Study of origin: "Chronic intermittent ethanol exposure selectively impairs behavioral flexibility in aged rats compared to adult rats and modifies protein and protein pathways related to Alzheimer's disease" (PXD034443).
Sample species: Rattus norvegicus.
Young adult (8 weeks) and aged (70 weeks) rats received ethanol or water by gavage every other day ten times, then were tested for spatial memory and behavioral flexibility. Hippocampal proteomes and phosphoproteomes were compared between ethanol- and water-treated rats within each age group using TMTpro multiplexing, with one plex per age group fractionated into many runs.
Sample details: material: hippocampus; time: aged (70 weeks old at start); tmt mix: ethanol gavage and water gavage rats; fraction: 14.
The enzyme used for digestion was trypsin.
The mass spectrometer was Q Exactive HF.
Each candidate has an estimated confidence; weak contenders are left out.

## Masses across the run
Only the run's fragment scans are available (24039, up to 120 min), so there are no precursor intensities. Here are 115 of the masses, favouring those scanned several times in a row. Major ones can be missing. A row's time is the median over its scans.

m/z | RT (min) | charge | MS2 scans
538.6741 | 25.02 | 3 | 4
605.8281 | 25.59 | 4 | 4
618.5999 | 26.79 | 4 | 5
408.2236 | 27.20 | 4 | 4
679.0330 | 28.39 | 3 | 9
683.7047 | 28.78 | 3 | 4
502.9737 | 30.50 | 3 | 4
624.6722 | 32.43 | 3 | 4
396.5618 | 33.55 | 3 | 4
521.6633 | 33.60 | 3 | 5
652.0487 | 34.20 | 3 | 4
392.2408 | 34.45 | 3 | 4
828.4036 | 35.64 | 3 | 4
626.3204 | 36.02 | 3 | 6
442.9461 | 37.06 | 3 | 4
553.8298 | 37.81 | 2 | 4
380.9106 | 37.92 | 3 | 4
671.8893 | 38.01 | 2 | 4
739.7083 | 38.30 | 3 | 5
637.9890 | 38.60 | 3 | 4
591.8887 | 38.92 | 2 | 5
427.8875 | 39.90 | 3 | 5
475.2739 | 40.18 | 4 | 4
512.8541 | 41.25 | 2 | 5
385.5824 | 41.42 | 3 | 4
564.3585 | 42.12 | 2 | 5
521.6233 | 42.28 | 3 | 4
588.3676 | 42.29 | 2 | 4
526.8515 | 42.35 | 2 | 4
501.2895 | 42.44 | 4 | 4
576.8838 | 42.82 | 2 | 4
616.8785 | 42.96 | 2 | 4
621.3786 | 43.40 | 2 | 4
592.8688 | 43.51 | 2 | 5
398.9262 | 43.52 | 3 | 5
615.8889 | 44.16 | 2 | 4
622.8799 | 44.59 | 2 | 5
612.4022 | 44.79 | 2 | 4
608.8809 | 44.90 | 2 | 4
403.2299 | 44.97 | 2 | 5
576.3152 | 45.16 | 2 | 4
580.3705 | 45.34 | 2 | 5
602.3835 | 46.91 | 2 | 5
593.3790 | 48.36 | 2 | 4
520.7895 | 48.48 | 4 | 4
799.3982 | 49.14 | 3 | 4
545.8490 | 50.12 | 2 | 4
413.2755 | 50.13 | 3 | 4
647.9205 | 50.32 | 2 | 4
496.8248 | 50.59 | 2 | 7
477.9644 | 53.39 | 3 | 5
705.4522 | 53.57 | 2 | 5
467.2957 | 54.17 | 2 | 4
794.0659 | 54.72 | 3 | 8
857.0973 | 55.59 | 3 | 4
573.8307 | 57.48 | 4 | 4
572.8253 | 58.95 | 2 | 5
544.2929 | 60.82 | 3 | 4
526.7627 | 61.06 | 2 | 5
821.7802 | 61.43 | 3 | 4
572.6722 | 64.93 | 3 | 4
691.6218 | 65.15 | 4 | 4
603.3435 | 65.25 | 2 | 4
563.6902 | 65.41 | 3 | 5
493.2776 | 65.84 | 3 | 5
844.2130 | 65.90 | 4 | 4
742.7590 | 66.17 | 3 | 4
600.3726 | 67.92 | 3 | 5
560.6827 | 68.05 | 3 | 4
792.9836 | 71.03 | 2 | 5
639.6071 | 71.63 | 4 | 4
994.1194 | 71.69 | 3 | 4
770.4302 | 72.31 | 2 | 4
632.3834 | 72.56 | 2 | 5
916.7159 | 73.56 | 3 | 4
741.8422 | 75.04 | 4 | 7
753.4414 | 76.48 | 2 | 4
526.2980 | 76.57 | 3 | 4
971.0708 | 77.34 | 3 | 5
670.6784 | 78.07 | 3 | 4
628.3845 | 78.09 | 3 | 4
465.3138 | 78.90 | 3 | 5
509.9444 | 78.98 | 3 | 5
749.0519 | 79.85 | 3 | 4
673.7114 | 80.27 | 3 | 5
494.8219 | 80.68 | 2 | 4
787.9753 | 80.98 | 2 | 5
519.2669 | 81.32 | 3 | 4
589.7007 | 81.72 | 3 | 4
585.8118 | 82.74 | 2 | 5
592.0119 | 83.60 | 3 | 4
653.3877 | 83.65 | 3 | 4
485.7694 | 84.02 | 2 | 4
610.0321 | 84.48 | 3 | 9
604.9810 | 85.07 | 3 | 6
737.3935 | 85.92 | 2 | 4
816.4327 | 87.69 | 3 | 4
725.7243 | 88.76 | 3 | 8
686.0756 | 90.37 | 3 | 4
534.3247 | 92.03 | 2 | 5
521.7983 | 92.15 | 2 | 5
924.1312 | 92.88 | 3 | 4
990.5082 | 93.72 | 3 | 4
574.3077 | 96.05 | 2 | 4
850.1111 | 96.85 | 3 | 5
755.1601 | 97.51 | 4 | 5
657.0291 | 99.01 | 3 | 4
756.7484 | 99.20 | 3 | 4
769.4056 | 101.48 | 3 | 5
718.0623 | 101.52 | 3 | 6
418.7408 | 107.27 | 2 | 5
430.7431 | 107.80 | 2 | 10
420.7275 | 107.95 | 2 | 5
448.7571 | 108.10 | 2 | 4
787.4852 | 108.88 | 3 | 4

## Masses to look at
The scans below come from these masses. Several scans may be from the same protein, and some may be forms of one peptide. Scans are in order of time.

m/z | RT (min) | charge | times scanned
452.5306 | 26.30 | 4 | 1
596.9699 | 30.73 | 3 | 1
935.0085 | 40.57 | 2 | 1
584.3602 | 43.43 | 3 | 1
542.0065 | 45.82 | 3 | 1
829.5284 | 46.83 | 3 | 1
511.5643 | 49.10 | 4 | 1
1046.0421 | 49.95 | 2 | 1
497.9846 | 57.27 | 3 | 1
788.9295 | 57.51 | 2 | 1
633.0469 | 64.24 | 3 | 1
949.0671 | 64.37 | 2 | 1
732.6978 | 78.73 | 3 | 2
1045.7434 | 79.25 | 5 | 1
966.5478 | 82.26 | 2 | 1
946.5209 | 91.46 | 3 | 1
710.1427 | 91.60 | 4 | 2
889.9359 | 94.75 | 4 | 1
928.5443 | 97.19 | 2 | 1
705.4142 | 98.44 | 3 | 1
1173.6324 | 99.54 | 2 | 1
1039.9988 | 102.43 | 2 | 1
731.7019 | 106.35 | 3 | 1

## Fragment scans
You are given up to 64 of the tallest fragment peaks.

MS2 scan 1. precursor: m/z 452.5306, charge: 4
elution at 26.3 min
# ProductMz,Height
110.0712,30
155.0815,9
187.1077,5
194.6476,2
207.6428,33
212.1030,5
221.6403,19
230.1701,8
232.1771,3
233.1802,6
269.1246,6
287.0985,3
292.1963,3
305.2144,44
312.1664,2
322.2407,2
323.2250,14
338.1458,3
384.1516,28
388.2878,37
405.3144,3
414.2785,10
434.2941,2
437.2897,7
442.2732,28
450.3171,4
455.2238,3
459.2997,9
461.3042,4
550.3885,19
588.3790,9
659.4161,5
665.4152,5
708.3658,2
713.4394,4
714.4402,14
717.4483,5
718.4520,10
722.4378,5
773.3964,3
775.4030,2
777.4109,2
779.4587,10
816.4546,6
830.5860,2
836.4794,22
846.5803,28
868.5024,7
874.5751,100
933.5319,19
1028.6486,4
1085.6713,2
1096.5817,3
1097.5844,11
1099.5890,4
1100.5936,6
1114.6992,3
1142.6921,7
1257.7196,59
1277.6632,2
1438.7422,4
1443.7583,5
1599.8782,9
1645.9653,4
Explained peaks: 550.3885 -> y2, 665.4152 -> y3, 722.4378 -> y4, 779.4587 -> y5, 836.4794 -> y6, 933.5319 -> y7, 442.2732 -> b1, 221.6403 -> b1²⁺, 874.5751 -> b2, 292.1963 -> b2³⁺, 1028.6486 -> b4, 1085.6713 -> b5, 1142.6921 -> b6, 1257.7196 -> b7, 434.2941 -> y1-NH3, 414.2785 -> a1, 846.5803 -> a2, 1114.6992 -> a6, 155.0815 -> int(PG), 212.1030 -> int(PGG), 269.1246 -> int(PGGG), 287.0985 -> int(GGGD), 384.1516 -> int(PGGGD), 110.0712 -> imm H, 305.2144 -> intact tag
Putative IDs:
1) (tmtpro)-HK(tmtpro)PGGGDVK(tmtpro) - 0.99

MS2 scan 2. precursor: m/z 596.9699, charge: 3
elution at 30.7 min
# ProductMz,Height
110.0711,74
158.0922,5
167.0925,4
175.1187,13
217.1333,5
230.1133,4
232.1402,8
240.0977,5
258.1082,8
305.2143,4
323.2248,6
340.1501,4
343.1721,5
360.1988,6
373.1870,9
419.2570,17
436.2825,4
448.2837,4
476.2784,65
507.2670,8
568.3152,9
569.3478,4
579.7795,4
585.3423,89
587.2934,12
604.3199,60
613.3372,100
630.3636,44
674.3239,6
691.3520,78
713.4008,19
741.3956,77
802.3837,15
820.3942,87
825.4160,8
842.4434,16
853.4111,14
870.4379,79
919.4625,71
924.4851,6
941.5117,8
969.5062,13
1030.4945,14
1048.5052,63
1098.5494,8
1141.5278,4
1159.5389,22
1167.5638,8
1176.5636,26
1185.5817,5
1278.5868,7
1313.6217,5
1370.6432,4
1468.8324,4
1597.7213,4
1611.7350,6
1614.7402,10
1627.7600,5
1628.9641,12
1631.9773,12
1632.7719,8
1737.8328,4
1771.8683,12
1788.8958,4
Explained peaks: 175.1187 -> y1, 232.1402 -> y2, 360.1988 -> y3, 507.2670 -> y4, 604.3199 -> y5, 691.3520 -> y6, 820.3942 -> y7, 919.4625 -> y8, 1048.5052 -> y9, 1176.5636 -> y10, 1313.6217 -> y11, 1370.6432 -> y12, 419.2570 -> b1, 476.2784 -> b2, 613.3372 -> b3, 741.3956 -> b4, 870.4379 -> b5, 969.5062 -> b6, 1098.5494 -> b7, 1185.5817 -> b8, 158.0922 -> y1-NH3, 343.1721 -> y3-NH3, 587.2934 -> y5-NH3, 674.3239 -> y6-NH3, 802.3837 -> y7-H2O, 1030.4945 -> y9-H2O, 1159.5389 -> y10-NH3, 579.7795 -> y10-H2O²⁺, 853.4111 -> b5-NH3, 1167.5638 -> b8-H2O, 448.2837 -> a2, 585.3423 -> a3, 713.4008 -> a4, 842.4434 -> a5, 941.5117 -> a6, 1788.8958 -> precursor, 230.1133 -> int(QE-CO), 240.0977 -> int(QE-H2O), 258.1082 -> int(QE), 373.1870 -> int(PFQ), 110.0711 -> imm H, 305.2143 -> intact tag
Putative IDs:
1) (tmtpro)-NGHQEVESPFQGR - 0.99

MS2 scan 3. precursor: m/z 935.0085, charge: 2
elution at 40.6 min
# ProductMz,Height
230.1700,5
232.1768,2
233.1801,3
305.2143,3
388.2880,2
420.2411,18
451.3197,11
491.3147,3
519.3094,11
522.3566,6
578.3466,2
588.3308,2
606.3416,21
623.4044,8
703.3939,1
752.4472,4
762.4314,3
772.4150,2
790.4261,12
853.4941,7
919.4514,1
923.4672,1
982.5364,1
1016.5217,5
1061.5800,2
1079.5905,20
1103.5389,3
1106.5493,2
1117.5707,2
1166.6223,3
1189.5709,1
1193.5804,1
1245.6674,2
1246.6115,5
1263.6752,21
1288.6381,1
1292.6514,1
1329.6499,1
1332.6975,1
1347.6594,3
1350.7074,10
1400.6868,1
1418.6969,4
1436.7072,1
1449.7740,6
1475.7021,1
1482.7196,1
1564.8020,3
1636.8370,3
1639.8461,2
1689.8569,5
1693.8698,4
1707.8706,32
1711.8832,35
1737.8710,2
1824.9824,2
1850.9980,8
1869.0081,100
Explained peaks: 451.3197 -> y1, 522.3566 -> y2, 623.4044 -> y3, 752.4472 -> y4, 853.4941 -> y5, 982.5364 -> y6, 1079.5905 -> y7, 1166.6223 -> y8, 1263.6752 -> y9, 1350.7074 -> y10, 1449.7740 -> y11, 420.2411 -> b1, 519.3094 -> b2, 606.3416 -> b3, 703.3939 -> b4, 790.4261 -> b5, 1016.5217 -> b7, 1117.5707 -> b8, 1246.6115 -> b9, 1347.6594 -> b10, 1418.6969 -> b11, 1061.5800 -> y7-H2O, 1245.6674 -> y9-H2O, 1332.6975 -> y10-H2O, 588.3308 -> b3-H2O, 772.4150 -> b5-H2O, 1329.6499 -> b10-H2O, 1400.6868 -> b11-H2O, 491.3147 -> a2, 578.3466 -> a3, 762.4314 -> a5, 1869.0081 -> precursor, 305.2143 -> intact tag
Putative IDs:
1) (tmtpro)-DVSPSPETETAK(tmtpro) - 0.99

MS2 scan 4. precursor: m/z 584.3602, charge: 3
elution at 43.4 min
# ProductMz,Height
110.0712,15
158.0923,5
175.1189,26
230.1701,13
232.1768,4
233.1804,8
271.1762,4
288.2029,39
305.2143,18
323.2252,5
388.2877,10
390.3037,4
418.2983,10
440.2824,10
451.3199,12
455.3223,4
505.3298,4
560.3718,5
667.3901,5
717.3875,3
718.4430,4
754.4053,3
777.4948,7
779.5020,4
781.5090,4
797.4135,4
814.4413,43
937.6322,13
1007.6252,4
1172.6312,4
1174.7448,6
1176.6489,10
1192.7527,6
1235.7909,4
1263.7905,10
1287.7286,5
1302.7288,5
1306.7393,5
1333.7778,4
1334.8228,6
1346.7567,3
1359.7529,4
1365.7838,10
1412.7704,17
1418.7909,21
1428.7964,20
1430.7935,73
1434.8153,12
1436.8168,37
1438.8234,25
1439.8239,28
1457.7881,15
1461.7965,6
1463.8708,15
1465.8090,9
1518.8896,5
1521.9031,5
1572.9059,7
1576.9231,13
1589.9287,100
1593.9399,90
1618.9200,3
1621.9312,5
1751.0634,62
Explained peaks: 175.1189 -> y1, 288.2029 -> y2, 717.3875 -> y7, 814.4413 -> y8, 1333.7778 -> y10, 667.3901 -> y10²⁺, 418.2983 -> b1, 505.3298 -> b2, 937.6322 -> b3, 1192.7527 -> b6, 1263.7905 -> b7, 1334.8228 -> b8, 1463.8708 -> b9, 158.0923 -> y1-NH3, 271.1762 -> y2-NH3, 797.4135 -> y8-NH3, 1174.7448 -> b6-H2O, 390.3037 -> a1, 1235.7909 -> a7, 1751.0634 -> precursor, 305.2143 -> intact tag
Putative IDs:
1) (tmtpro)-LSK(tmtpro)PGTAAELR - 0.99

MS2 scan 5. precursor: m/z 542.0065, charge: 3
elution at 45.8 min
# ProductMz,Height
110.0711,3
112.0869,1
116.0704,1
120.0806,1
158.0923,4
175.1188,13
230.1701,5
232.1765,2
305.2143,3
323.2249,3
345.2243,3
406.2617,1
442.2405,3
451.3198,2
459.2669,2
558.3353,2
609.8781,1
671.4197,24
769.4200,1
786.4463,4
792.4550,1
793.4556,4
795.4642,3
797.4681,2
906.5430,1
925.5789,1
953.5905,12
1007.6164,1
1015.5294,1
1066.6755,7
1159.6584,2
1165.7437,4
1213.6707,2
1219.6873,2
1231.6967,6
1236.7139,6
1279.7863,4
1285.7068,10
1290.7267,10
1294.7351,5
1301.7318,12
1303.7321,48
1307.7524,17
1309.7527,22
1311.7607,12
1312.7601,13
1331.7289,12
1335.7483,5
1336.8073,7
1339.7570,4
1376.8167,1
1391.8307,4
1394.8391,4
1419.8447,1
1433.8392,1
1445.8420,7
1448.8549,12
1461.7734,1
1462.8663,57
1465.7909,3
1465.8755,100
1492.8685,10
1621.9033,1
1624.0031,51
Explained peaks: 175.1188 -> y1, 345.2243 -> y3, 459.2669 -> y4, 558.3353 -> y5, 671.4197 -> y6, 786.4463 -> y7, 609.8781 -> y8²⁺, 406.2617 -> b1, 953.5905 -> b3, 1066.6755 -> b4, 1165.7437 -> b5, 1279.7863 -> b6, 1336.8073 -> b7, 158.0923 -> y1-NH3, 442.2405 -> y4-NH3, 769.4200 -> y7-NH3, 1624.0031 -> precursor, 112.0869 -> imm R-NH3, 305.2143 -> intact tag
Putative IDs:
1) (tmtpro)-TK(tmtpro)DIVNGLR - 0.99

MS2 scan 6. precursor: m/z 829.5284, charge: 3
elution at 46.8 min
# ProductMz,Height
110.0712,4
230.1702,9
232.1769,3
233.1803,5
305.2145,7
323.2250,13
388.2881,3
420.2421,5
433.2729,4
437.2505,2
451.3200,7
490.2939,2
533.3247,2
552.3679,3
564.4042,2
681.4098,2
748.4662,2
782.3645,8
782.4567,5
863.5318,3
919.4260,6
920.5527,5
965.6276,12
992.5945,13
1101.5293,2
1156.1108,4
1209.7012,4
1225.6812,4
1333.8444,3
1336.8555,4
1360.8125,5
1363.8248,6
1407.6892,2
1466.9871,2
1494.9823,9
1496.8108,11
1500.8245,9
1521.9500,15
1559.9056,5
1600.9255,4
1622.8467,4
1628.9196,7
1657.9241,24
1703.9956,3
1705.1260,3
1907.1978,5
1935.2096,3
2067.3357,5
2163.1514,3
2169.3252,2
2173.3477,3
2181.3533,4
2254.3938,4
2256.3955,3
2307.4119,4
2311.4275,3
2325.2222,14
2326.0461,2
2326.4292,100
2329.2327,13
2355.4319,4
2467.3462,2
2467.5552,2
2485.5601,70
Explained peaks: 451.3200 -> y1, 552.3679 -> y2, 681.4098 -> y3, 782.4567 -> y4, 992.5945 -> y6, 1521.9500 -> y8, 2067.3357 -> y10, 420.2421 -> b1, 533.3247 -> b2, 965.6276 -> b3, 1494.9823 -> b5, 1705.1260 -> b7, 1935.2096 -> b9, 1466.9871 -> a5, 305.2145 -> intact tag
Putative IDs:
1) (tmtpro)-DLK(tmtpro)PK(tmtpro)PITETK(tmtpro) - 0.99

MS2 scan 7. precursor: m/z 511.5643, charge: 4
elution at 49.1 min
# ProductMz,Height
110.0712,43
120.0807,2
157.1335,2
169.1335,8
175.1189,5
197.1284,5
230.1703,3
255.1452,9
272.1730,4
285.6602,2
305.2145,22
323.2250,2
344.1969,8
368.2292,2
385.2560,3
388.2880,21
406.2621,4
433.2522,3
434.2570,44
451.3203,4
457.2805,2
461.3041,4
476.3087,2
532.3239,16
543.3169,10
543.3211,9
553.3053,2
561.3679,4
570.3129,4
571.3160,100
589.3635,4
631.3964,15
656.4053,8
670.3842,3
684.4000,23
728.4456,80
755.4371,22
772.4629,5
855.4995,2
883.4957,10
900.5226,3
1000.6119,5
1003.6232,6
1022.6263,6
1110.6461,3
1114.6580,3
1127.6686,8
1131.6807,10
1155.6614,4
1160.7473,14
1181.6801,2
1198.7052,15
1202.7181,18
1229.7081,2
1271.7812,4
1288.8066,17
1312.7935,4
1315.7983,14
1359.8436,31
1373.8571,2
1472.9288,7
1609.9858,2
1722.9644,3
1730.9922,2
Explained peaks: 175.1189 -> y1, 272.1730 -> y2, 385.2560 -> y3, 532.3239 -> y4, 631.3964 -> y5, 728.4456 -> y6, 1160.7473 -> y7, 1288.8066 -> y8, 1359.8436 -> y9, 1472.9288 -> y10, 1609.9858 -> y11, 434.2570 -> b1, 571.3160 -> b2, 684.4000 -> b3, 755.4371 -> b4, 883.4957 -> b5, 1315.7983 -> b6, 255.1452 -> y2-NH3, 368.2292 -> y3-NH3, 1271.7812 -> y8-NH3, 553.3053 -> b2-H2O, 406.2621 -> a1, 543.3211 -> a2, 656.4053 -> a3, 855.4995 -> a5, 169.1335 -> int(PV-CO), 197.1284 -> int(PV), 344.1969 -> int(PVF), 457.2805 -> int(PVFL), 561.3679 -> int(QK(tmtpro)), 110.0712 -> imm H, 120.0807 -> imm F, 305.2145 -> intact tag
Putative IDs:
1) (tmtpro)-EHLAQK(tmtpro)PVFLPR - 0.99

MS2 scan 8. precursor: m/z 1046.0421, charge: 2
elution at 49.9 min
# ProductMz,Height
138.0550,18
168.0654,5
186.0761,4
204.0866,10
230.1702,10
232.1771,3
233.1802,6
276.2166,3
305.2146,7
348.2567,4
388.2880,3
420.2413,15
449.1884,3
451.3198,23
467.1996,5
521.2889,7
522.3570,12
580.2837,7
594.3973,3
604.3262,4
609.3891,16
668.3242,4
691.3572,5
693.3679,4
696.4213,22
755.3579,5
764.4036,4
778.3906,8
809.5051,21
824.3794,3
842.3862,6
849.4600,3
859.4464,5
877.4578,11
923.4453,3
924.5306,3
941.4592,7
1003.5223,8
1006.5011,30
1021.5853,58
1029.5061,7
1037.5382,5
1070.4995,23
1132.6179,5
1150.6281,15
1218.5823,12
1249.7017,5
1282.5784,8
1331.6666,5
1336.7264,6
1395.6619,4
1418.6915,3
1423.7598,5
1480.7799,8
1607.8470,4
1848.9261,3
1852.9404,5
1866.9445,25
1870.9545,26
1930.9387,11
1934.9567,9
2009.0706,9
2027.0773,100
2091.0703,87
Explained peaks: 451.3198 -> y1, 522.3570 -> y2, 609.3891 -> y3, 696.4213 -> y4, 809.5051 -> y5, 924.5306 -> y6, 1021.5853 -> y7, 1150.6281 -> y8, 1249.7017 -> y9, 1336.7264 -> y10, 1423.7598 -> y11, 420.2413 -> b1, 521.2889 -> b2, 668.3242 -> b3, 755.3579 -> b4, 842.3862 -> b5, 941.4592 -> b6, 1070.4995 -> b7, 1282.5784 -> b9, 1395.6619 -> b10, 1132.6179 -> y8-H2O, 1607.8470 -> y13-CH4SO, 604.3262 -> b3-CH4SO, 691.3572 -> b4-CH4SO, 778.3906 -> b5-CH4SO, 824.3794 -> b5-H2O, 877.4578 -> b6-CH4SO, 923.4453 -> b6-H2O, 1006.5011 -> b7-CH4SO, 1218.5823 -> b9-CH4SO, 1331.6666 -> b10-CH4SO, 1418.6915 -> b11-CH4SO, 1037.5382 -> precursor-NH3²⁺, 2091.0703 -> precursor, 305.2146 -> intact tag
Putative IDs:
1) (tmtpro)-DTM(ox)SSVEPDISSAK(tmtpro) - 0.99

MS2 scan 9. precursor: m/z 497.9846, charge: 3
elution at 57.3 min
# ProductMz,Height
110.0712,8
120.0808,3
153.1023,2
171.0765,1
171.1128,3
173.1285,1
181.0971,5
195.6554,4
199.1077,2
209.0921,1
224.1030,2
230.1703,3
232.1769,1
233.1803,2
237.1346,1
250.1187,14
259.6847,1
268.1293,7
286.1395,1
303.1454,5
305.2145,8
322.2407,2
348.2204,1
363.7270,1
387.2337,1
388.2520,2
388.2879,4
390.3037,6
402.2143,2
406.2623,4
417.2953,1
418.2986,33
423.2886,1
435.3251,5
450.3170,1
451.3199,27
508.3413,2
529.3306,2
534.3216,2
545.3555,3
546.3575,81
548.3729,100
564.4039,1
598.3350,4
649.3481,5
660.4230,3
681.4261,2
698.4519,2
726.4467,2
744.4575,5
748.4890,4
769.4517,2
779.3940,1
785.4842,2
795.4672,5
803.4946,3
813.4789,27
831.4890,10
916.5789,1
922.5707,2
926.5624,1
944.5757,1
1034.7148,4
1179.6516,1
Explained peaks: 451.3199 -> y1, 548.3729 -> y2, 748.4890 -> y4, 418.2986 -> b1, 546.3575 -> b2, 744.4575 -> b4, 831.4890 -> b5, 944.5757 -> b6, 529.3306 -> b2-NH3, 726.4467 -> b4-H2O, 813.4789 -> b5-H2O, 926.5624 -> b6-H2O, 390.3037 -> a1, 803.4946 -> a5, 916.5789 -> a6, 171.1128 -> int(PT-CO), 181.0971 -> int(PT-H2O), 199.1077 -> int(PT), 268.1293 -> int(PTS-H2O), 286.1395 -> int(PTS), 305.2145 -> intact tag
Putative IDs:
1) (tmtpro)-IQPTSLPK(tmtpro) - 0.99

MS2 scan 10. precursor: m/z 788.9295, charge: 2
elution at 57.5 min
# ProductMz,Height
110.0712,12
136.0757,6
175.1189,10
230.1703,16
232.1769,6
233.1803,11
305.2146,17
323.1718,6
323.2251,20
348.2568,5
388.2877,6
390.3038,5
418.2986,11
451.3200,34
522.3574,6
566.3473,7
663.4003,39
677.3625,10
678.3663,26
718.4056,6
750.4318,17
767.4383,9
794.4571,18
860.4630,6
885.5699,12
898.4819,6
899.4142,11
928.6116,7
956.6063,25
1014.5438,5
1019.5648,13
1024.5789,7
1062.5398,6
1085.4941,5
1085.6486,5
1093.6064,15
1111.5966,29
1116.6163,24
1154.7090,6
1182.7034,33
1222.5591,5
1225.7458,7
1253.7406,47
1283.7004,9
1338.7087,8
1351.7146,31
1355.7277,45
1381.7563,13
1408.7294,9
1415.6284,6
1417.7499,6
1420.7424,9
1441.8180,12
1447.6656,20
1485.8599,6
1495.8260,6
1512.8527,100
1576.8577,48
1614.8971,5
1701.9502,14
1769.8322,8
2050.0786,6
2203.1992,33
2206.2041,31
Explained peaks: 451.3200 -> y1, 522.3574 -> y2, 767.4383 -> y4, 898.4819 -> y5, 860.4630 -> b5-CH4SO, 1062.5398 -> b7-CH4SO, 1576.8577 -> precursor, 305.2146 -> intact tag
Putative IDs:
1) (tmtpro)-M(ox)NLMNMAK(tmtpro) - 0.85

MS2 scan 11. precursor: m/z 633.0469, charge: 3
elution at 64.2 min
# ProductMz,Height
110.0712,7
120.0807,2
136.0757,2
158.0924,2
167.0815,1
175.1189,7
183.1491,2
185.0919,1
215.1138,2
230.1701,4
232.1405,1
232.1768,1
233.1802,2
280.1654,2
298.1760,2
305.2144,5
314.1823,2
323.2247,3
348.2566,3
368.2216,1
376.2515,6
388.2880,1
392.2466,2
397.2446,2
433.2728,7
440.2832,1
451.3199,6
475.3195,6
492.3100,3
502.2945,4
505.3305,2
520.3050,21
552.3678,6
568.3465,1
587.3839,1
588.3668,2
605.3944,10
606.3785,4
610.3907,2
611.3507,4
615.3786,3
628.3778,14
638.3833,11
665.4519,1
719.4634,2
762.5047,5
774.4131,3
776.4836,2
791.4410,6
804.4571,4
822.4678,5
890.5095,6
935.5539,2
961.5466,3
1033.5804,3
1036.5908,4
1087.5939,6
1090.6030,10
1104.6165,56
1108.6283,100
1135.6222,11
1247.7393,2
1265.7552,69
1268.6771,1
Explained peaks: 451.3199 -> y1, 552.3678 -> y2, 665.4519 -> y3, 762.5047 -> y4, 392.2466 -> b1, 505.3305 -> b2, 606.3785 -> b3, 719.4634 -> b4, 776.4836 -> b5, 1135.6222 -> b9, 1104.6165 -> y8-NH3, 588.3668 -> b3-H2O, 280.1654 -> int(SPI-H2O), 298.1760 -> int(SPI), 305.2144 -> intact tag
Putative IDs:
1) (tmtpro)-SLTLGSQGSPITK(tmtpro) - 0.99

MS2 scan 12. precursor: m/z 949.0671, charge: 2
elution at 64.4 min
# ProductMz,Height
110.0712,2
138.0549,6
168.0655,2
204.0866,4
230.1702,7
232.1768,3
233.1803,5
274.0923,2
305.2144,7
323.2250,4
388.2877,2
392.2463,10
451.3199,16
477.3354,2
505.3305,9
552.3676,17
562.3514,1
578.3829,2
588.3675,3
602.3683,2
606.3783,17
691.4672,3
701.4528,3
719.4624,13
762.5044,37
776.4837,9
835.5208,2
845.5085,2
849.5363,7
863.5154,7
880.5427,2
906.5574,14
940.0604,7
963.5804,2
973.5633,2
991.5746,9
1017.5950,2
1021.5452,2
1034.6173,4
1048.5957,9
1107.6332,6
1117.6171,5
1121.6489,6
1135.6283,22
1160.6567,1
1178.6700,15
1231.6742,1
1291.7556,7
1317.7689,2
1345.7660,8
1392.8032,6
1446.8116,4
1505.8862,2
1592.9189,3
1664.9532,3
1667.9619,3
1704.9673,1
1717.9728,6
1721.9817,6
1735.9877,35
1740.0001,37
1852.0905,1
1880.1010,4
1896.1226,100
Same neutral mass as scan 11, at another charge and at about the same time. Recurring here: scan 11's b2, b3, b4, b5, b9, y1, y2 and y4.
Explained peaks: 451.3199 -> y1, 552.3676 -> y2, 762.5044 -> y4, 849.5363 -> y5, 906.5574 -> y6, 1034.6173 -> y7, 1121.6489 -> y8, 1178.6700 -> y9, 1291.7556 -> y10, 1392.8032 -> y11, 1505.8862 -> y12, 392.2463 -> b1, 505.3305 -> b2, 606.3783 -> b3, 719.4624 -> b4, 776.4837 -> b5, 863.5154 -> b6, 991.5746 -> b7, 1048.5957 -> b8, 1135.6283 -> b9, 1345.7660 -> b11, 1446.8116 -> b12, 1017.5950 -> y7-NH3, 1160.6567 -> y9-H2O, 588.3675 -> b3-H2O, 701.4528 -> b4-H2O, 845.5085 -> b6-H2O, 973.5633 -> b7-H2O, 1117.6171 -> b9-H2O, 477.3354 -> a2, 578.3829 -> a3, 691.4672 -> a4, 835.5208 -> a6, 963.5804 -> a7, 1107.6332 -> a9, 1317.7689 -> a11, 940.0604 -> precursor-H2O²⁺, 305.2144 -> intact tag
Putative IDs:
1) (tmtpro)-SLTLGSQGSPITK(tmtpro) - 0.99

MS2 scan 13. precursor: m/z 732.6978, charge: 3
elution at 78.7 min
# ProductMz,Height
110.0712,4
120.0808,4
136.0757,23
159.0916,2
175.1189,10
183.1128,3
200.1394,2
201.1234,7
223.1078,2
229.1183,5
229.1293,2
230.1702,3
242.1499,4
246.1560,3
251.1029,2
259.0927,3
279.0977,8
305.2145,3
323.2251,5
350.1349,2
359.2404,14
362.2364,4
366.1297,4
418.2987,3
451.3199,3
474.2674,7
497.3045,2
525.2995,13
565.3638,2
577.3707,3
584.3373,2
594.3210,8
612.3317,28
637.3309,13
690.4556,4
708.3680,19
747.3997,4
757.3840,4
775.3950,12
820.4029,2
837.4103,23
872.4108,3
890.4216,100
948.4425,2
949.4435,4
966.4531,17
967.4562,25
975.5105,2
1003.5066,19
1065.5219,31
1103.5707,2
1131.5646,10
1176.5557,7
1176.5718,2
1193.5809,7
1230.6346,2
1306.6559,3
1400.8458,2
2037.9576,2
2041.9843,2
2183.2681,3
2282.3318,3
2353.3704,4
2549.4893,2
Explained peaks: 175.1189 -> y1, 246.1560 -> y2, 359.2404 -> y3, 474.2674 -> y4, 637.3309 -> y5, 708.3680 -> y6, 837.4103 -> y7, 966.4531 -> y8, 1065.5219 -> y9, 1193.5809 -> y10, 1306.6559 -> y11, 362.2364 -> b1, 525.2995 -> b2, 612.3317 -> b3, 775.3950 -> b4, 890.4216 -> b5, 1003.5066 -> b6, 1131.5646 -> b7, 1230.6346 -> b8, 229.1293 -> y2-NH3, 948.4425 -> y8-H2O, 1176.5557 -> y10-NH3, 594.3210 -> b3-H2O, 757.3840 -> b4-H2O, 872.4108 -> b5-H2O, 497.3045 -> a2, 584.3373 -> a3, 747.3997 -> a4, 975.5105 -> a6, 1103.5707 -> a7, 201.1234 -> int(DL-CO), 223.1078 -> int(YS-CO), 229.1183 -> int(DL), 242.1499 -> int(LQ), 251.1029 -> int(YS), 259.0927 -> int(EE), 279.0977 -> int(YD), 350.1349 -> int(AYD), 366.1297 -> int(SYD), 136.0757 -> imm Y, 305.2145 -> intact tag
Putative IDs:
1) (tmtpro)-GYSYDLQVEEAYDLAR - 0.99

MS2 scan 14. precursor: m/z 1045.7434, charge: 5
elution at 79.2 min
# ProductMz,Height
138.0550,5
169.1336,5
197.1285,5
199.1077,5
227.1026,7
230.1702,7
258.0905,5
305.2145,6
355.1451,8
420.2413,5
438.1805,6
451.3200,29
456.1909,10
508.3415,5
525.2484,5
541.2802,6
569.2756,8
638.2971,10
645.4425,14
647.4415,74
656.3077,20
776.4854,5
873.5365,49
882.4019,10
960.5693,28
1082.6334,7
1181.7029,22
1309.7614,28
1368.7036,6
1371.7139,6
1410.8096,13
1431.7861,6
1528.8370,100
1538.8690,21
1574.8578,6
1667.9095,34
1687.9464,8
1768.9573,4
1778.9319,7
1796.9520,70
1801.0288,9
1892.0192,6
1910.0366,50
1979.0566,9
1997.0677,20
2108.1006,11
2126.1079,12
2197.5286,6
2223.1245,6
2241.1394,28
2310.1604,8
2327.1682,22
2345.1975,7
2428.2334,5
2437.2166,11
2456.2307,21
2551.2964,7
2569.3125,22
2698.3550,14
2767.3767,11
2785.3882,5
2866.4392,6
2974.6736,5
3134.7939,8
Explained peaks: 451.3200 -> y1, 647.4415 -> y3, 776.4854 -> y4, 873.5365 -> y5, 960.5693 -> y6, 1431.7861 -> y10, 1528.8370 -> y11, 420.2413 -> b1, 1082.6334 -> b4, 1181.7029 -> b5, 1309.7614 -> b6, 1410.8096 -> b7, 1538.8690 -> b8, 1667.9095 -> b9, 1796.9520 -> b10, 1910.0366 -> b11, 1997.0677 -> b12, 2126.1079 -> b13, 2241.1394 -> b14, 2456.2307 -> b16, 2569.3125 -> b17, 2698.3550 -> b18, 2785.3882 -> b19, 1768.9573 -> y14-NH3, 1778.9319 -> b10-H2O, 1892.0192 -> b11-H2O, 1979.0566 -> b12-H2O, 2108.1006 -> b13-H2O, 2223.1245 -> b14-H2O, 2310.1604 -> b15-H2O, 2551.2964 -> b17-H2O, 2767.3767 -> b19-H2O, 2866.4392 -> b20-H2O, 2428.2334 -> a16, 169.1336 -> int(VP-CO), 197.1285 -> int(VP), 199.1077 -> int(PE-CO), 227.1026 -> int(PE), 258.0905 -> int(PC(cam)), 355.1451 -> int(PPC(cam)), 456.1909 -> int(PPC(cam)T), 569.2756 -> int(PPC(cam)TI), 656.3077 -> int(PPC(cam)TIS), 305.2145 -> intact tag
Putative IDs:
1) (tmtpro)-DK(tmtpro)ETVQTQEELSEDSQLESVQLEGQSAVPPC(cam)TISPEPVK(tmtpro) - 0.99

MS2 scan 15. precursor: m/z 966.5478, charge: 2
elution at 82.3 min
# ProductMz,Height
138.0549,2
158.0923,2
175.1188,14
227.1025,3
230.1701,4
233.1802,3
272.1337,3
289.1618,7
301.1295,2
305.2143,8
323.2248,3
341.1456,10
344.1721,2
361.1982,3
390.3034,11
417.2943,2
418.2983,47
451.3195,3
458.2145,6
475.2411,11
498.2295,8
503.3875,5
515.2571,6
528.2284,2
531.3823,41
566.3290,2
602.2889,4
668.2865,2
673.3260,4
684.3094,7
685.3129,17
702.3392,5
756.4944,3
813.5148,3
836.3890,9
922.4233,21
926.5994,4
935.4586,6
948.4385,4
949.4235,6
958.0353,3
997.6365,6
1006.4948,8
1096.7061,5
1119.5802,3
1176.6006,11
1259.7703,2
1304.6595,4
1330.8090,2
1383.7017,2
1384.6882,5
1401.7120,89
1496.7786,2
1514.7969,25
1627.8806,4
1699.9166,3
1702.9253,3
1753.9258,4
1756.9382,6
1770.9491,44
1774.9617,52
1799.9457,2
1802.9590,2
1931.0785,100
Explained peaks: 175.1188 -> y1, 289.1618 -> y2, 515.2571 -> y4, 602.2889 -> y5, 673.3260 -> y6, 836.3890 -> y7, 935.4586 -> y8, 1006.4948 -> y9, 1119.5802 -> y10, 1176.6006 -> y11, 1304.6595 -> y12, 1401.7120 -> y13, 1514.7969 -> y14, 418.2983 -> b1, 531.3823 -> b2, 756.4944 -> b4, 813.5148 -> b5, 926.5994 -> b6, 997.6365 -> b7, 1096.7061 -> b8, 1259.7703 -> b9, 1330.8090 -> b10, 158.0923 -> y1-NH3, 272.1337 -> y2-NH3, 498.2295 -> y4-NH3, 1383.7017 -> y13-H2O, 1384.6882 -> y13-NH3, 1496.7786 -> y14-H2O, 390.3034 -> a1, 503.3875 -> a2, 958.0353 -> precursor-NH3²⁺, 227.1025 -> int(PE), 341.1456 -> int(PEN), 566.3290 -> int(PQGLAV), 305.2143 -> intact tag
Putative IDs:
1) (tmtpro)-LLPQGLAVYASPENR - 0.99

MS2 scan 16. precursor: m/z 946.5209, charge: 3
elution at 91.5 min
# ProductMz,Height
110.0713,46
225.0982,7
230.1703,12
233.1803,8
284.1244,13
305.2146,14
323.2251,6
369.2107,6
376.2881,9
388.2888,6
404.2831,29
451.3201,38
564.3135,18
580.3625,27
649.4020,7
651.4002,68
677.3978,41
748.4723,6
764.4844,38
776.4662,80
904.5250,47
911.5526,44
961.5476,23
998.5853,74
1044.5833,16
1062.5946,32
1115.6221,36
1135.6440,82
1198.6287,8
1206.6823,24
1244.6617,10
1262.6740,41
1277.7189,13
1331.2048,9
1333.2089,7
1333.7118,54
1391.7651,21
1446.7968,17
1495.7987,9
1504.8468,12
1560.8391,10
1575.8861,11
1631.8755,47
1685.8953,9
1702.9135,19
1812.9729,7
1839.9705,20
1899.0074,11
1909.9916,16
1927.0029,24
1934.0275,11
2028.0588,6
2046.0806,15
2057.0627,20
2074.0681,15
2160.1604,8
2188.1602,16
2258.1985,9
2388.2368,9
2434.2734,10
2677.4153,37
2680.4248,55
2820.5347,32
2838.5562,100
Explained peaks: 451.3201 -> y1, 580.3625 -> y2, 651.4002 -> y3, 764.4844 -> y4, 911.5526 -> y5, 998.5853 -> y6, 1135.6440 -> y7, 1206.6823 -> y8, 1277.7189 -> y9, 1391.7651 -> y10, 1504.8468 -> y11, 1575.8861 -> y12, 1934.0275 -> y16, 2434.2734 -> y20, 404.2831 -> b1, 564.3135 -> b2, 677.3978 -> b3, 776.4662 -> b4, 904.5250 -> b5, 961.5476 -> b6, 1062.5946 -> b7, 1262.6740 -> b9, 1333.7118 -> b10, 1446.7968 -> b11, 1560.8391 -> b12, 1631.8755 -> b13, 1702.9135 -> b14, 1839.9705 -> b15, 1927.0029 -> b16, 2074.0681 -> b17, 2258.1985 -> b19, 1044.5833 -> b7-H2O, 1115.6221 -> b8-H2O, 1244.6617 -> b9-H2O, 1685.8953 -> b14-NH3, 1909.9916 -> b16-NH3, 2057.0627 -> b17-NH3, 376.2881 -> a1, 649.4020 -> a3, 748.4723 -> a4, 1899.0074 -> a16, 2046.0806 -> a17, 225.0982 -> int(HS), 110.0713 -> imm H, 305.2146 -> intact tag
Putative IDs:
1) (tmtpro)-VC(cam)LVQGTAEALNAAHSFIAEK(tmtpro) - 0.99

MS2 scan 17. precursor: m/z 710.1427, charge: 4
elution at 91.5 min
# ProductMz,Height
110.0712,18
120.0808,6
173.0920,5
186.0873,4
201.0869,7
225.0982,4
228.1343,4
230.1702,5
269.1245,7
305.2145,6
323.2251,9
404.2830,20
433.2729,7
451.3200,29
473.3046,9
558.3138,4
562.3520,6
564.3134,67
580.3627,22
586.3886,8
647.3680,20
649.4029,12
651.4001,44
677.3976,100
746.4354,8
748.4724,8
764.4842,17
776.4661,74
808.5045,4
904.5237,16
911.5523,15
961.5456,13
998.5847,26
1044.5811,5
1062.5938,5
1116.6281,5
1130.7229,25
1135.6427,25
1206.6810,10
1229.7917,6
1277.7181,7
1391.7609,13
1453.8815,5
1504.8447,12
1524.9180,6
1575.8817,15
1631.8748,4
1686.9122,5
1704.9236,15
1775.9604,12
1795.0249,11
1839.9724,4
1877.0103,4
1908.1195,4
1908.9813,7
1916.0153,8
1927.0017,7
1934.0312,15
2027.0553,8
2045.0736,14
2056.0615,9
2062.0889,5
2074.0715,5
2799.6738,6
Same neutral mass as scan 16, in a different charge state and at about the same time. The peaks in common include scan 16's y6, y7, y8, y9, y10, y11, y12 and y16.
Explained peaks: 451.3200 -> y1, 580.3627 -> y2, 651.4001 -> y3, 764.4842 -> y4, 911.5523 -> y5, 998.5847 -> y6, 1135.6427 -> y7, 1206.6810 -> y8, 1277.7181 -> y9, 1391.7609 -> y10, 1504.8447 -> y11, 1575.8817 -> y12, 1704.9236 -> y13, 1775.9604 -> y14, 1877.0103 -> y15, 1934.0312 -> y16, 2062.0889 -> y17, 404.2830 -> b1, 564.3134 -> b2, 677.3976 -> b3, 776.4661 -> b4, 904.5237 -> b5, 961.5456 -> b6, 1062.5938 -> b7, 1631.8748 -> b13, 1839.9724 -> b15, 1927.0017 -> b16, 2074.0715 -> b17, 562.3520 -> y2-H2O, 1686.9122 -> y13-H2O, 1916.0153 -> y16-H2O, 2045.0736 -> y17-NH3, 1044.5811 -> b7-H2O, 1908.9813 -> b16-H2O, 2056.0615 -> b17-H2O, 649.4029 -> a3, 748.4724 -> a4, 173.0920 -> int(TA), 186.0873 -> int(QG), 201.0869 -> int(AE), 225.0982 -> int(HS), 228.1343 -> int(VQ), 110.0712 -> imm H, 120.0808 -> imm F, 305.2145 -> intact tag
Putative IDs:
1) (tmtpro)-VC(cam)LVQGTAEALNAAHSFIAEK(tmtpro) - 0.99

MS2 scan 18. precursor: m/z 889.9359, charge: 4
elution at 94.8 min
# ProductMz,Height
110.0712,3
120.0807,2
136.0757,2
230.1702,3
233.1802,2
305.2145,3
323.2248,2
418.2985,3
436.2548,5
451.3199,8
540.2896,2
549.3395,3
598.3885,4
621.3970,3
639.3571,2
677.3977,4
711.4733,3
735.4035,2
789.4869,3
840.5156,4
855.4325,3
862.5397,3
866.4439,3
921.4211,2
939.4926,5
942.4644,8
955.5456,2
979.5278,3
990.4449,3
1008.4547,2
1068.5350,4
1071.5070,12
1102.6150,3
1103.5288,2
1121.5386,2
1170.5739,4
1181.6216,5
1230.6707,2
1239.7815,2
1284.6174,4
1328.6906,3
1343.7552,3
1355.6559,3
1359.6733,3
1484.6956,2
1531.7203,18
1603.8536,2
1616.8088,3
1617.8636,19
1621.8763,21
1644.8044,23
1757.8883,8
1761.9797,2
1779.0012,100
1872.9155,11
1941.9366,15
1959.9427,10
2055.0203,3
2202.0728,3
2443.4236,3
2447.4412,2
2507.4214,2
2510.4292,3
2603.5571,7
Explained peaks: 540.2896 -> y4, 639.3571 -> y5, 855.4325 -> y7, 942.4644 -> y8, 1071.5070 -> y9, 1170.5739 -> y10, 1284.6174 -> y11, 1355.6559 -> y12, 1484.6956 -> y13, 735.4035 -> b4, 866.4439 -> b5, 979.5278 -> b6, 1359.6733 -> b9, 1531.7203 -> b11, 1644.8044 -> b12, 1757.8883 -> b13, 1872.9155 -> b14, 1959.9427 -> b15, 2202.0728 -> b17, 1941.9366 -> b15-H2O, 2055.0203 -> b16-H2O, 1616.8088 -> a12, 110.0712 -> imm H, 305.2145 -> intact tag
Putative IDs:
1) (tmtpro)-DLAMMIHDQGDLIDSIEANVESSEVHVER - 0.98

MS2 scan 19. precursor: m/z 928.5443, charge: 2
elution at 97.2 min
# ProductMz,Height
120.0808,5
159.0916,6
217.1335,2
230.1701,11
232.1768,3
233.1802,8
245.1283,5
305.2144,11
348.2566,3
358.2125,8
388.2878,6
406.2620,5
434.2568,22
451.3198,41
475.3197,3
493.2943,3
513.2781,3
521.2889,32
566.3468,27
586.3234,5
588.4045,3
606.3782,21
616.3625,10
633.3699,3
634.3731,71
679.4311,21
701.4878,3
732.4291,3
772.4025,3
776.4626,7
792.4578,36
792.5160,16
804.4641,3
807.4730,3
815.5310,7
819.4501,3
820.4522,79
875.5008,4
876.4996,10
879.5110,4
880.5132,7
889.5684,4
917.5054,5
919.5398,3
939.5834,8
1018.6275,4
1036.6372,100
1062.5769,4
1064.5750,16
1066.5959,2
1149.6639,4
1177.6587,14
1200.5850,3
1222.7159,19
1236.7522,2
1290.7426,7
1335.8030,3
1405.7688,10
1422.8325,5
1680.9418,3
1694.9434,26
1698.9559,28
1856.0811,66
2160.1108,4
Explained peaks: 451.3198 -> y1, 566.3468 -> y2, 679.4311 -> y3, 792.5160 -> y4, 939.5834 -> y5, 1036.6372 -> y6, 1222.7159 -> y7, 1335.8030 -> y8, 1422.8325 -> y9, 434.2568 -> b1, 521.2889 -> b2, 634.3731 -> b3, 820.4522 -> b4, 917.5054 -> b5, 1064.5750 -> b6, 1177.6587 -> b7, 1290.7426 -> b8, 1405.7688 -> b9, 1018.6275 -> y6-H2O, 616.3625 -> b3-H2O, 406.2620 -> a1, 493.2943 -> a2, 606.3782 -> a3, 792.4578 -> a4, 1149.6639 -> a7, 919.5398 -> precursor-H2O²⁺, 1856.0811 -> precursor, 217.1335 -> int(PF-CO), 245.1283 -> int(PF), 358.2125 -> int(PFL), 586.3234 -> int(PFLID), 120.0808 -> imm F, 159.0916 -> imm W, 305.2144 -> intact tag
Putative IDs:
1) (tmtpro)-ESLWPFLIDK(tmtpro) - 0.99

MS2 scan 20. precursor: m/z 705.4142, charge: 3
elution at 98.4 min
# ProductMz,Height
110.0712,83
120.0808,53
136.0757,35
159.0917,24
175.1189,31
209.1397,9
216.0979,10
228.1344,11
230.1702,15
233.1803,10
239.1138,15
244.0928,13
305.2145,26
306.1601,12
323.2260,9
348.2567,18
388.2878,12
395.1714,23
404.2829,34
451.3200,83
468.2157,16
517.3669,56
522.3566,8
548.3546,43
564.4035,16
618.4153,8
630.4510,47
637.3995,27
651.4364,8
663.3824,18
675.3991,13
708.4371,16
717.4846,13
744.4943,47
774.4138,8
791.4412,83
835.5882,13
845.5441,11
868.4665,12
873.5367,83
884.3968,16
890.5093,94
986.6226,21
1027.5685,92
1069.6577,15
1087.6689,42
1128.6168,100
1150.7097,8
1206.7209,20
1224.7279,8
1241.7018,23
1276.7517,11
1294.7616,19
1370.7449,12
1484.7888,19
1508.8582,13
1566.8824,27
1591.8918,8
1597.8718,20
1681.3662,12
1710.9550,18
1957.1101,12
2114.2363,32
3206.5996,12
Explained peaks: 175.1189 -> y1, 548.3546 -> y4, 663.3824 -> y5, 791.4412 -> y6, 890.5093 -> y7, 1027.5685 -> y8, 1128.6168 -> y9, 1241.7018 -> y10, 1370.7449 -> y11, 1484.7888 -> y12, 1597.8718 -> y13, 1710.9550 -> y14, 404.2829 -> b1, 517.3669 -> b2, 630.4510 -> b3, 744.4943 -> b4, 873.5367 -> b5, 986.6226 -> b6, 1087.6689 -> b7, 1224.7279 -> b8, 1566.8824 -> b11, 774.4138 -> y6-NH3, 1069.6577 -> b7-H2O, 1206.7209 -> b8-H2O, 845.5441 -> a5, 2114.2363 -> precursor, 216.0979 -> int(NE-CO), 228.1344 -> int(LN), 239.1138 -> int(TH), 244.0928 -> int(NE), 110.0712 -> imm H, 120.0808 -> imm F, 305.2145 -> intact tag
Putative IDs:
1) (tmtpro)-VILNEITHVQDLFLR - 0.99

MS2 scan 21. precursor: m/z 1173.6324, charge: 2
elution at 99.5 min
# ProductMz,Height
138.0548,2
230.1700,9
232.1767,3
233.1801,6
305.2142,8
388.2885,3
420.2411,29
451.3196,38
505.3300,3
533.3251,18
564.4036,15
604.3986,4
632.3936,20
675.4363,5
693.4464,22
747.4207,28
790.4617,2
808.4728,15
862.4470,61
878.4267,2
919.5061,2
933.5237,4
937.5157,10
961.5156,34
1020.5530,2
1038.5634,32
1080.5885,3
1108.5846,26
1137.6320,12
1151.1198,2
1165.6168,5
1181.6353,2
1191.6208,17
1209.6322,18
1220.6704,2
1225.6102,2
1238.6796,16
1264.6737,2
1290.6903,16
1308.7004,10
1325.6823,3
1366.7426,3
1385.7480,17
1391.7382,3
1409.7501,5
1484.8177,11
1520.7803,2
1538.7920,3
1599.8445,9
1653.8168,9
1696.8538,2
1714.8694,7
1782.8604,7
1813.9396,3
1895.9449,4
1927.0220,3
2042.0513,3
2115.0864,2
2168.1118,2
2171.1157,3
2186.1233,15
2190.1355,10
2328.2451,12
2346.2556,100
Explained peaks: 451.3196 -> y1, 564.4036 -> y2, 693.4464 -> y3, 808.4728 -> y4, 937.5157 -> y5, 1038.5634 -> y6, 1137.6320 -> y7, 1238.6796 -> y8, 1385.7480 -> y9, 1484.8177 -> y10, 1599.8445 -> y11, 1714.8694 -> y12, 1813.9396 -> y13, 1927.0220 -> y14, 420.2411 -> b1, 533.3251 -> b2, 632.3936 -> b3, 747.4207 -> b4, 862.4470 -> b5, 961.5156 -> b6, 1108.5846 -> b7, 1209.6322 -> b8, 1308.7004 -> b9, 1409.7501 -> b10, 1538.7920 -> b11, 1653.8168 -> b12, 1782.8604 -> b13, 1895.9449 -> b14, 675.4363 -> y3-H2O, 790.4617 -> y4-H2O, 919.5061 -> y5-H2O, 1020.5530 -> y6-H2O, 1220.6704 -> y8-H2O, 1696.8538 -> y12-H2O, 1191.6208 -> b8-H2O, 1290.6903 -> b9-H2O, 1391.7382 -> b10-H2O, 1520.7803 -> b11-H2O, 505.3300 -> a2, 604.3986 -> a3, 933.5237 -> a6, 1080.5885 -> a7, 1181.6353 -> a8, 2346.2556 -> precursor, 305.2142 -> intact tag
Putative IDs:
1) (tmtpro)-DLVDDVFTVTEDEIK(tmtpro) - 0.99

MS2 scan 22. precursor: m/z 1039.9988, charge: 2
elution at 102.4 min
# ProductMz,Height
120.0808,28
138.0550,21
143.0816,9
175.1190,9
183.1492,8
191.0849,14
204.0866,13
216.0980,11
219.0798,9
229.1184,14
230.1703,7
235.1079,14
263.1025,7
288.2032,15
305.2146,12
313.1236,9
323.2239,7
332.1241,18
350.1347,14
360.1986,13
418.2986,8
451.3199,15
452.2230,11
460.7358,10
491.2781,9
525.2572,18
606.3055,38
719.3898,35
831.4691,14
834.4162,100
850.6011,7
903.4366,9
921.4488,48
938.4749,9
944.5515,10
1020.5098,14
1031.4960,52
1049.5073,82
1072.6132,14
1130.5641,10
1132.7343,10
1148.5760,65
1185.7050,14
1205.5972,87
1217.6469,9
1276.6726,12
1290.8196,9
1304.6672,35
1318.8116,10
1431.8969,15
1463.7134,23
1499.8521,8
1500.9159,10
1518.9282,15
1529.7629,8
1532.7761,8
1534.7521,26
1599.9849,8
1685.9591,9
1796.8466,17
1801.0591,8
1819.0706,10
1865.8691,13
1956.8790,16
Explained peaks: 313.1236 -> y2, 491.2781 -> b2, 606.3055 -> b3, 719.3898 -> b4, 834.4162 -> b5, 921.4488 -> b6, 1049.5073 -> b7, 1148.5760 -> b8, 1205.5972 -> b9, 1304.6672 -> b10, 1532.7761 -> b12, 903.4366 -> b6-H2O, 1130.5641 -> b8-H2O, 1276.6726 -> a10, 1031.4960 -> precursor-NH3²⁺, 191.0849 -> int(SM-CO), 216.0980 -> int(SQ), 219.0798 -> int(SM), 229.1184 -> int(DL), 235.1079 -> int(FS), 263.1025 -> int(DF), 332.1241 -> int(DFS-H2O), 350.1347 -> int(DFS), 120.0808 -> imm F, 305.2146 -> intact tag
Putative IDs:
1) (tmtpro)-GEDLDSQVGVIDFSMY - 0.99

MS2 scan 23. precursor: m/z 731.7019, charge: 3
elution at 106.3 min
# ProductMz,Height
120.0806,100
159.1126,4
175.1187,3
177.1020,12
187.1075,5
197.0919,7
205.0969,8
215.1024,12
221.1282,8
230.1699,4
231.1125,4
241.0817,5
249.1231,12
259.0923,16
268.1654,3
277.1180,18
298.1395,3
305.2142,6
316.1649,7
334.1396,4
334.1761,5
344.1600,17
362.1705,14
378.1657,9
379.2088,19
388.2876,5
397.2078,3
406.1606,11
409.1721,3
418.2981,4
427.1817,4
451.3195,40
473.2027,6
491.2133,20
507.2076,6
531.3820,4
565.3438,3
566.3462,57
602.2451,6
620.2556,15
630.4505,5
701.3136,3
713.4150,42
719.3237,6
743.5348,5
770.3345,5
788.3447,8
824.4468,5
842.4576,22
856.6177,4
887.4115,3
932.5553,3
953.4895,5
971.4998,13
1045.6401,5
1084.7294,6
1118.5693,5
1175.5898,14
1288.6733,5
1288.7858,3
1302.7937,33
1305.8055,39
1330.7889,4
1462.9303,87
Explained peaks: 451.3195 -> y1, 566.3462 -> y2, 713.4150 -> y3, 842.4576 -> y4, 971.4998 -> y5, 1118.5693 -> y6, 1175.5898 -> y7, 1288.6733 -> y8, 215.1024 -> b2, 362.1705 -> b3, 491.2133 -> b4, 620.2556 -> b5, 719.3237 -> b6, 824.4468 -> y4-H2O, 953.4895 -> y5-H2O, 197.0919 -> b2-H2O, 344.1600 -> b3-H2O, 473.2027 -> b4-H2O, 602.2451 -> b5-H2O, 701.3136 -> b6-H2O, 788.3447 -> b7-H2O, 887.4115 -> b8-H2O, 187.1075 -> a2, 334.1761 -> a3, 177.1020 -> int(GF-CO), 205.0969 -> int(GF), 221.1282 -> int(TF-CO), 231.1125 -> int(TF-H2O), 241.0817 -> int(EE-H2O), 249.1231 -> int(TF), 259.0923 -> int(EE), 277.1180 -> int(FE), 334.1396 -> int(GFE), 378.1657 -> int(TFE), 406.1606 -> int(FEE), 507.2076 -> int(TFEE), 120.0806 -> imm F, 305.2142 -> intact tag
Putative IDs:
1) (ac)-ATFEEVSVLGFEEFDK(tmtpro) - 0.99

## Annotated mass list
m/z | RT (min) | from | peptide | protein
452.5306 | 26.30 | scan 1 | (tmtpro)-HK(tmtpro)PGGGDVK(tmtpro) | Map4
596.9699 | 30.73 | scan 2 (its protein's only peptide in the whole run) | (tmtpro)-NGHQEVESPFQGR | Scn3b (rests on one peptide)
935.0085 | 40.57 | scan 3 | (tmtpro)-DVSPSPETETAK(tmtpro) | Map4
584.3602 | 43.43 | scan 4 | (tmtpro)-LSK(tmtpro)PGTAAELR | Dock9
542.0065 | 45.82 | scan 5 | (tmtpro)-TK(tmtpro)DIVNGLR | Capzb
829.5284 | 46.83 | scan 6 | (tmtpro)-DLK(tmtpro)PK(tmtpro)PITETK(tmtpro) | Map4
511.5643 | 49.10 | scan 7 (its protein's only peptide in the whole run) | (tmtpro)-EHLAQK(tmtpro)PVFLPR | Sin3a (rests on one peptide)
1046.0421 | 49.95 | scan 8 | (tmtpro)-DTM(ox)SSVEPDISSAK(tmtpro) | Map4
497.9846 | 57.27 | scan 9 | (tmtpro)-IQPTSLPK(tmtpro) | Map4
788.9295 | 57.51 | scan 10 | (tmtpro)-M(ox)NLMNMAK(tmtpro) | Rufy3
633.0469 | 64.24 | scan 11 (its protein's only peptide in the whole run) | (tmtpro)-SLTLGSQGSPITK(tmtpro) | Arhgef17 (rests on one peptide)
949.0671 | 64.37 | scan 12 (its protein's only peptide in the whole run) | (tmtpro)-SLTLGSQGSPITK(tmtpro) | Arhgef17 (rests on one peptide)
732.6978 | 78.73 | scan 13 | (tmtpro)-GYSYDLQVEEAYDLAR | Psmb5
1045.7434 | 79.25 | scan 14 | (tmtpro)-DK(tmtpro)ETVQTQEELSEDSQLESVQLEGQSAVPPC(cam)TISPEPVK(tmtpro) | Map4
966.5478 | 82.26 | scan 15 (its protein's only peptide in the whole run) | (tmtpro)-LLPQGLAVYASPENR | Mrpl9 (rests on one peptide)
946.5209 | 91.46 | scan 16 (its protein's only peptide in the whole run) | (tmtpro)-VC(cam)LVQGTAEALNAAHSFIAEK(tmtpro) | Nova2 (rests on one peptide)
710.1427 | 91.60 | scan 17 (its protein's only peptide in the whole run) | (tmtpro)-VC(cam)LVQGTAEALNAAHSFIAEK(tmtpro) | Nova2 (rests on one peptide)
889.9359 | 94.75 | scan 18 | (tmtpro)-DLAMMIHDQGDLIDSIEANVESSEVHVER | Stx12
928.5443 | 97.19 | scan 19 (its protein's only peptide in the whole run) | (tmtpro)-ESLWPFLIDK(tmtpro) | Mat2b (rests on one peptide)
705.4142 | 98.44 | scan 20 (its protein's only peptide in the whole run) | (tmtpro)-VILNEITHVQDLFLR | Rnf213 (rests on one peptide)
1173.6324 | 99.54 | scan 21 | (tmtpro)-DLVDDVFTVTEDEIK(tmtpro) | Srr
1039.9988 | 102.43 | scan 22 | (tmtpro)-GEDLDSQVGVIDFSMY | Rufy3
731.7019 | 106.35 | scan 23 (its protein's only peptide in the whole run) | (ac)-ATFEEVSVLGFEEFDK(tmtpro) | Txndc17 (rests on one peptide)

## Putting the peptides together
- Scans 1, 3, 6, 8, 9 and 14: 6 peptides of Microtubule-associated protein 4 (Map4, Q5M7W5). These scans cover residues 320-333, 518-529, 566-604, 691-698, 744-754 and 952-960 of its 1057 residues.
- Scans 10 and 22: 2 peptides of Protein RUFY3 (Rufy3, Q5FVJ0). These scans cover residues 70-77 and 226-241 of its 469 residues.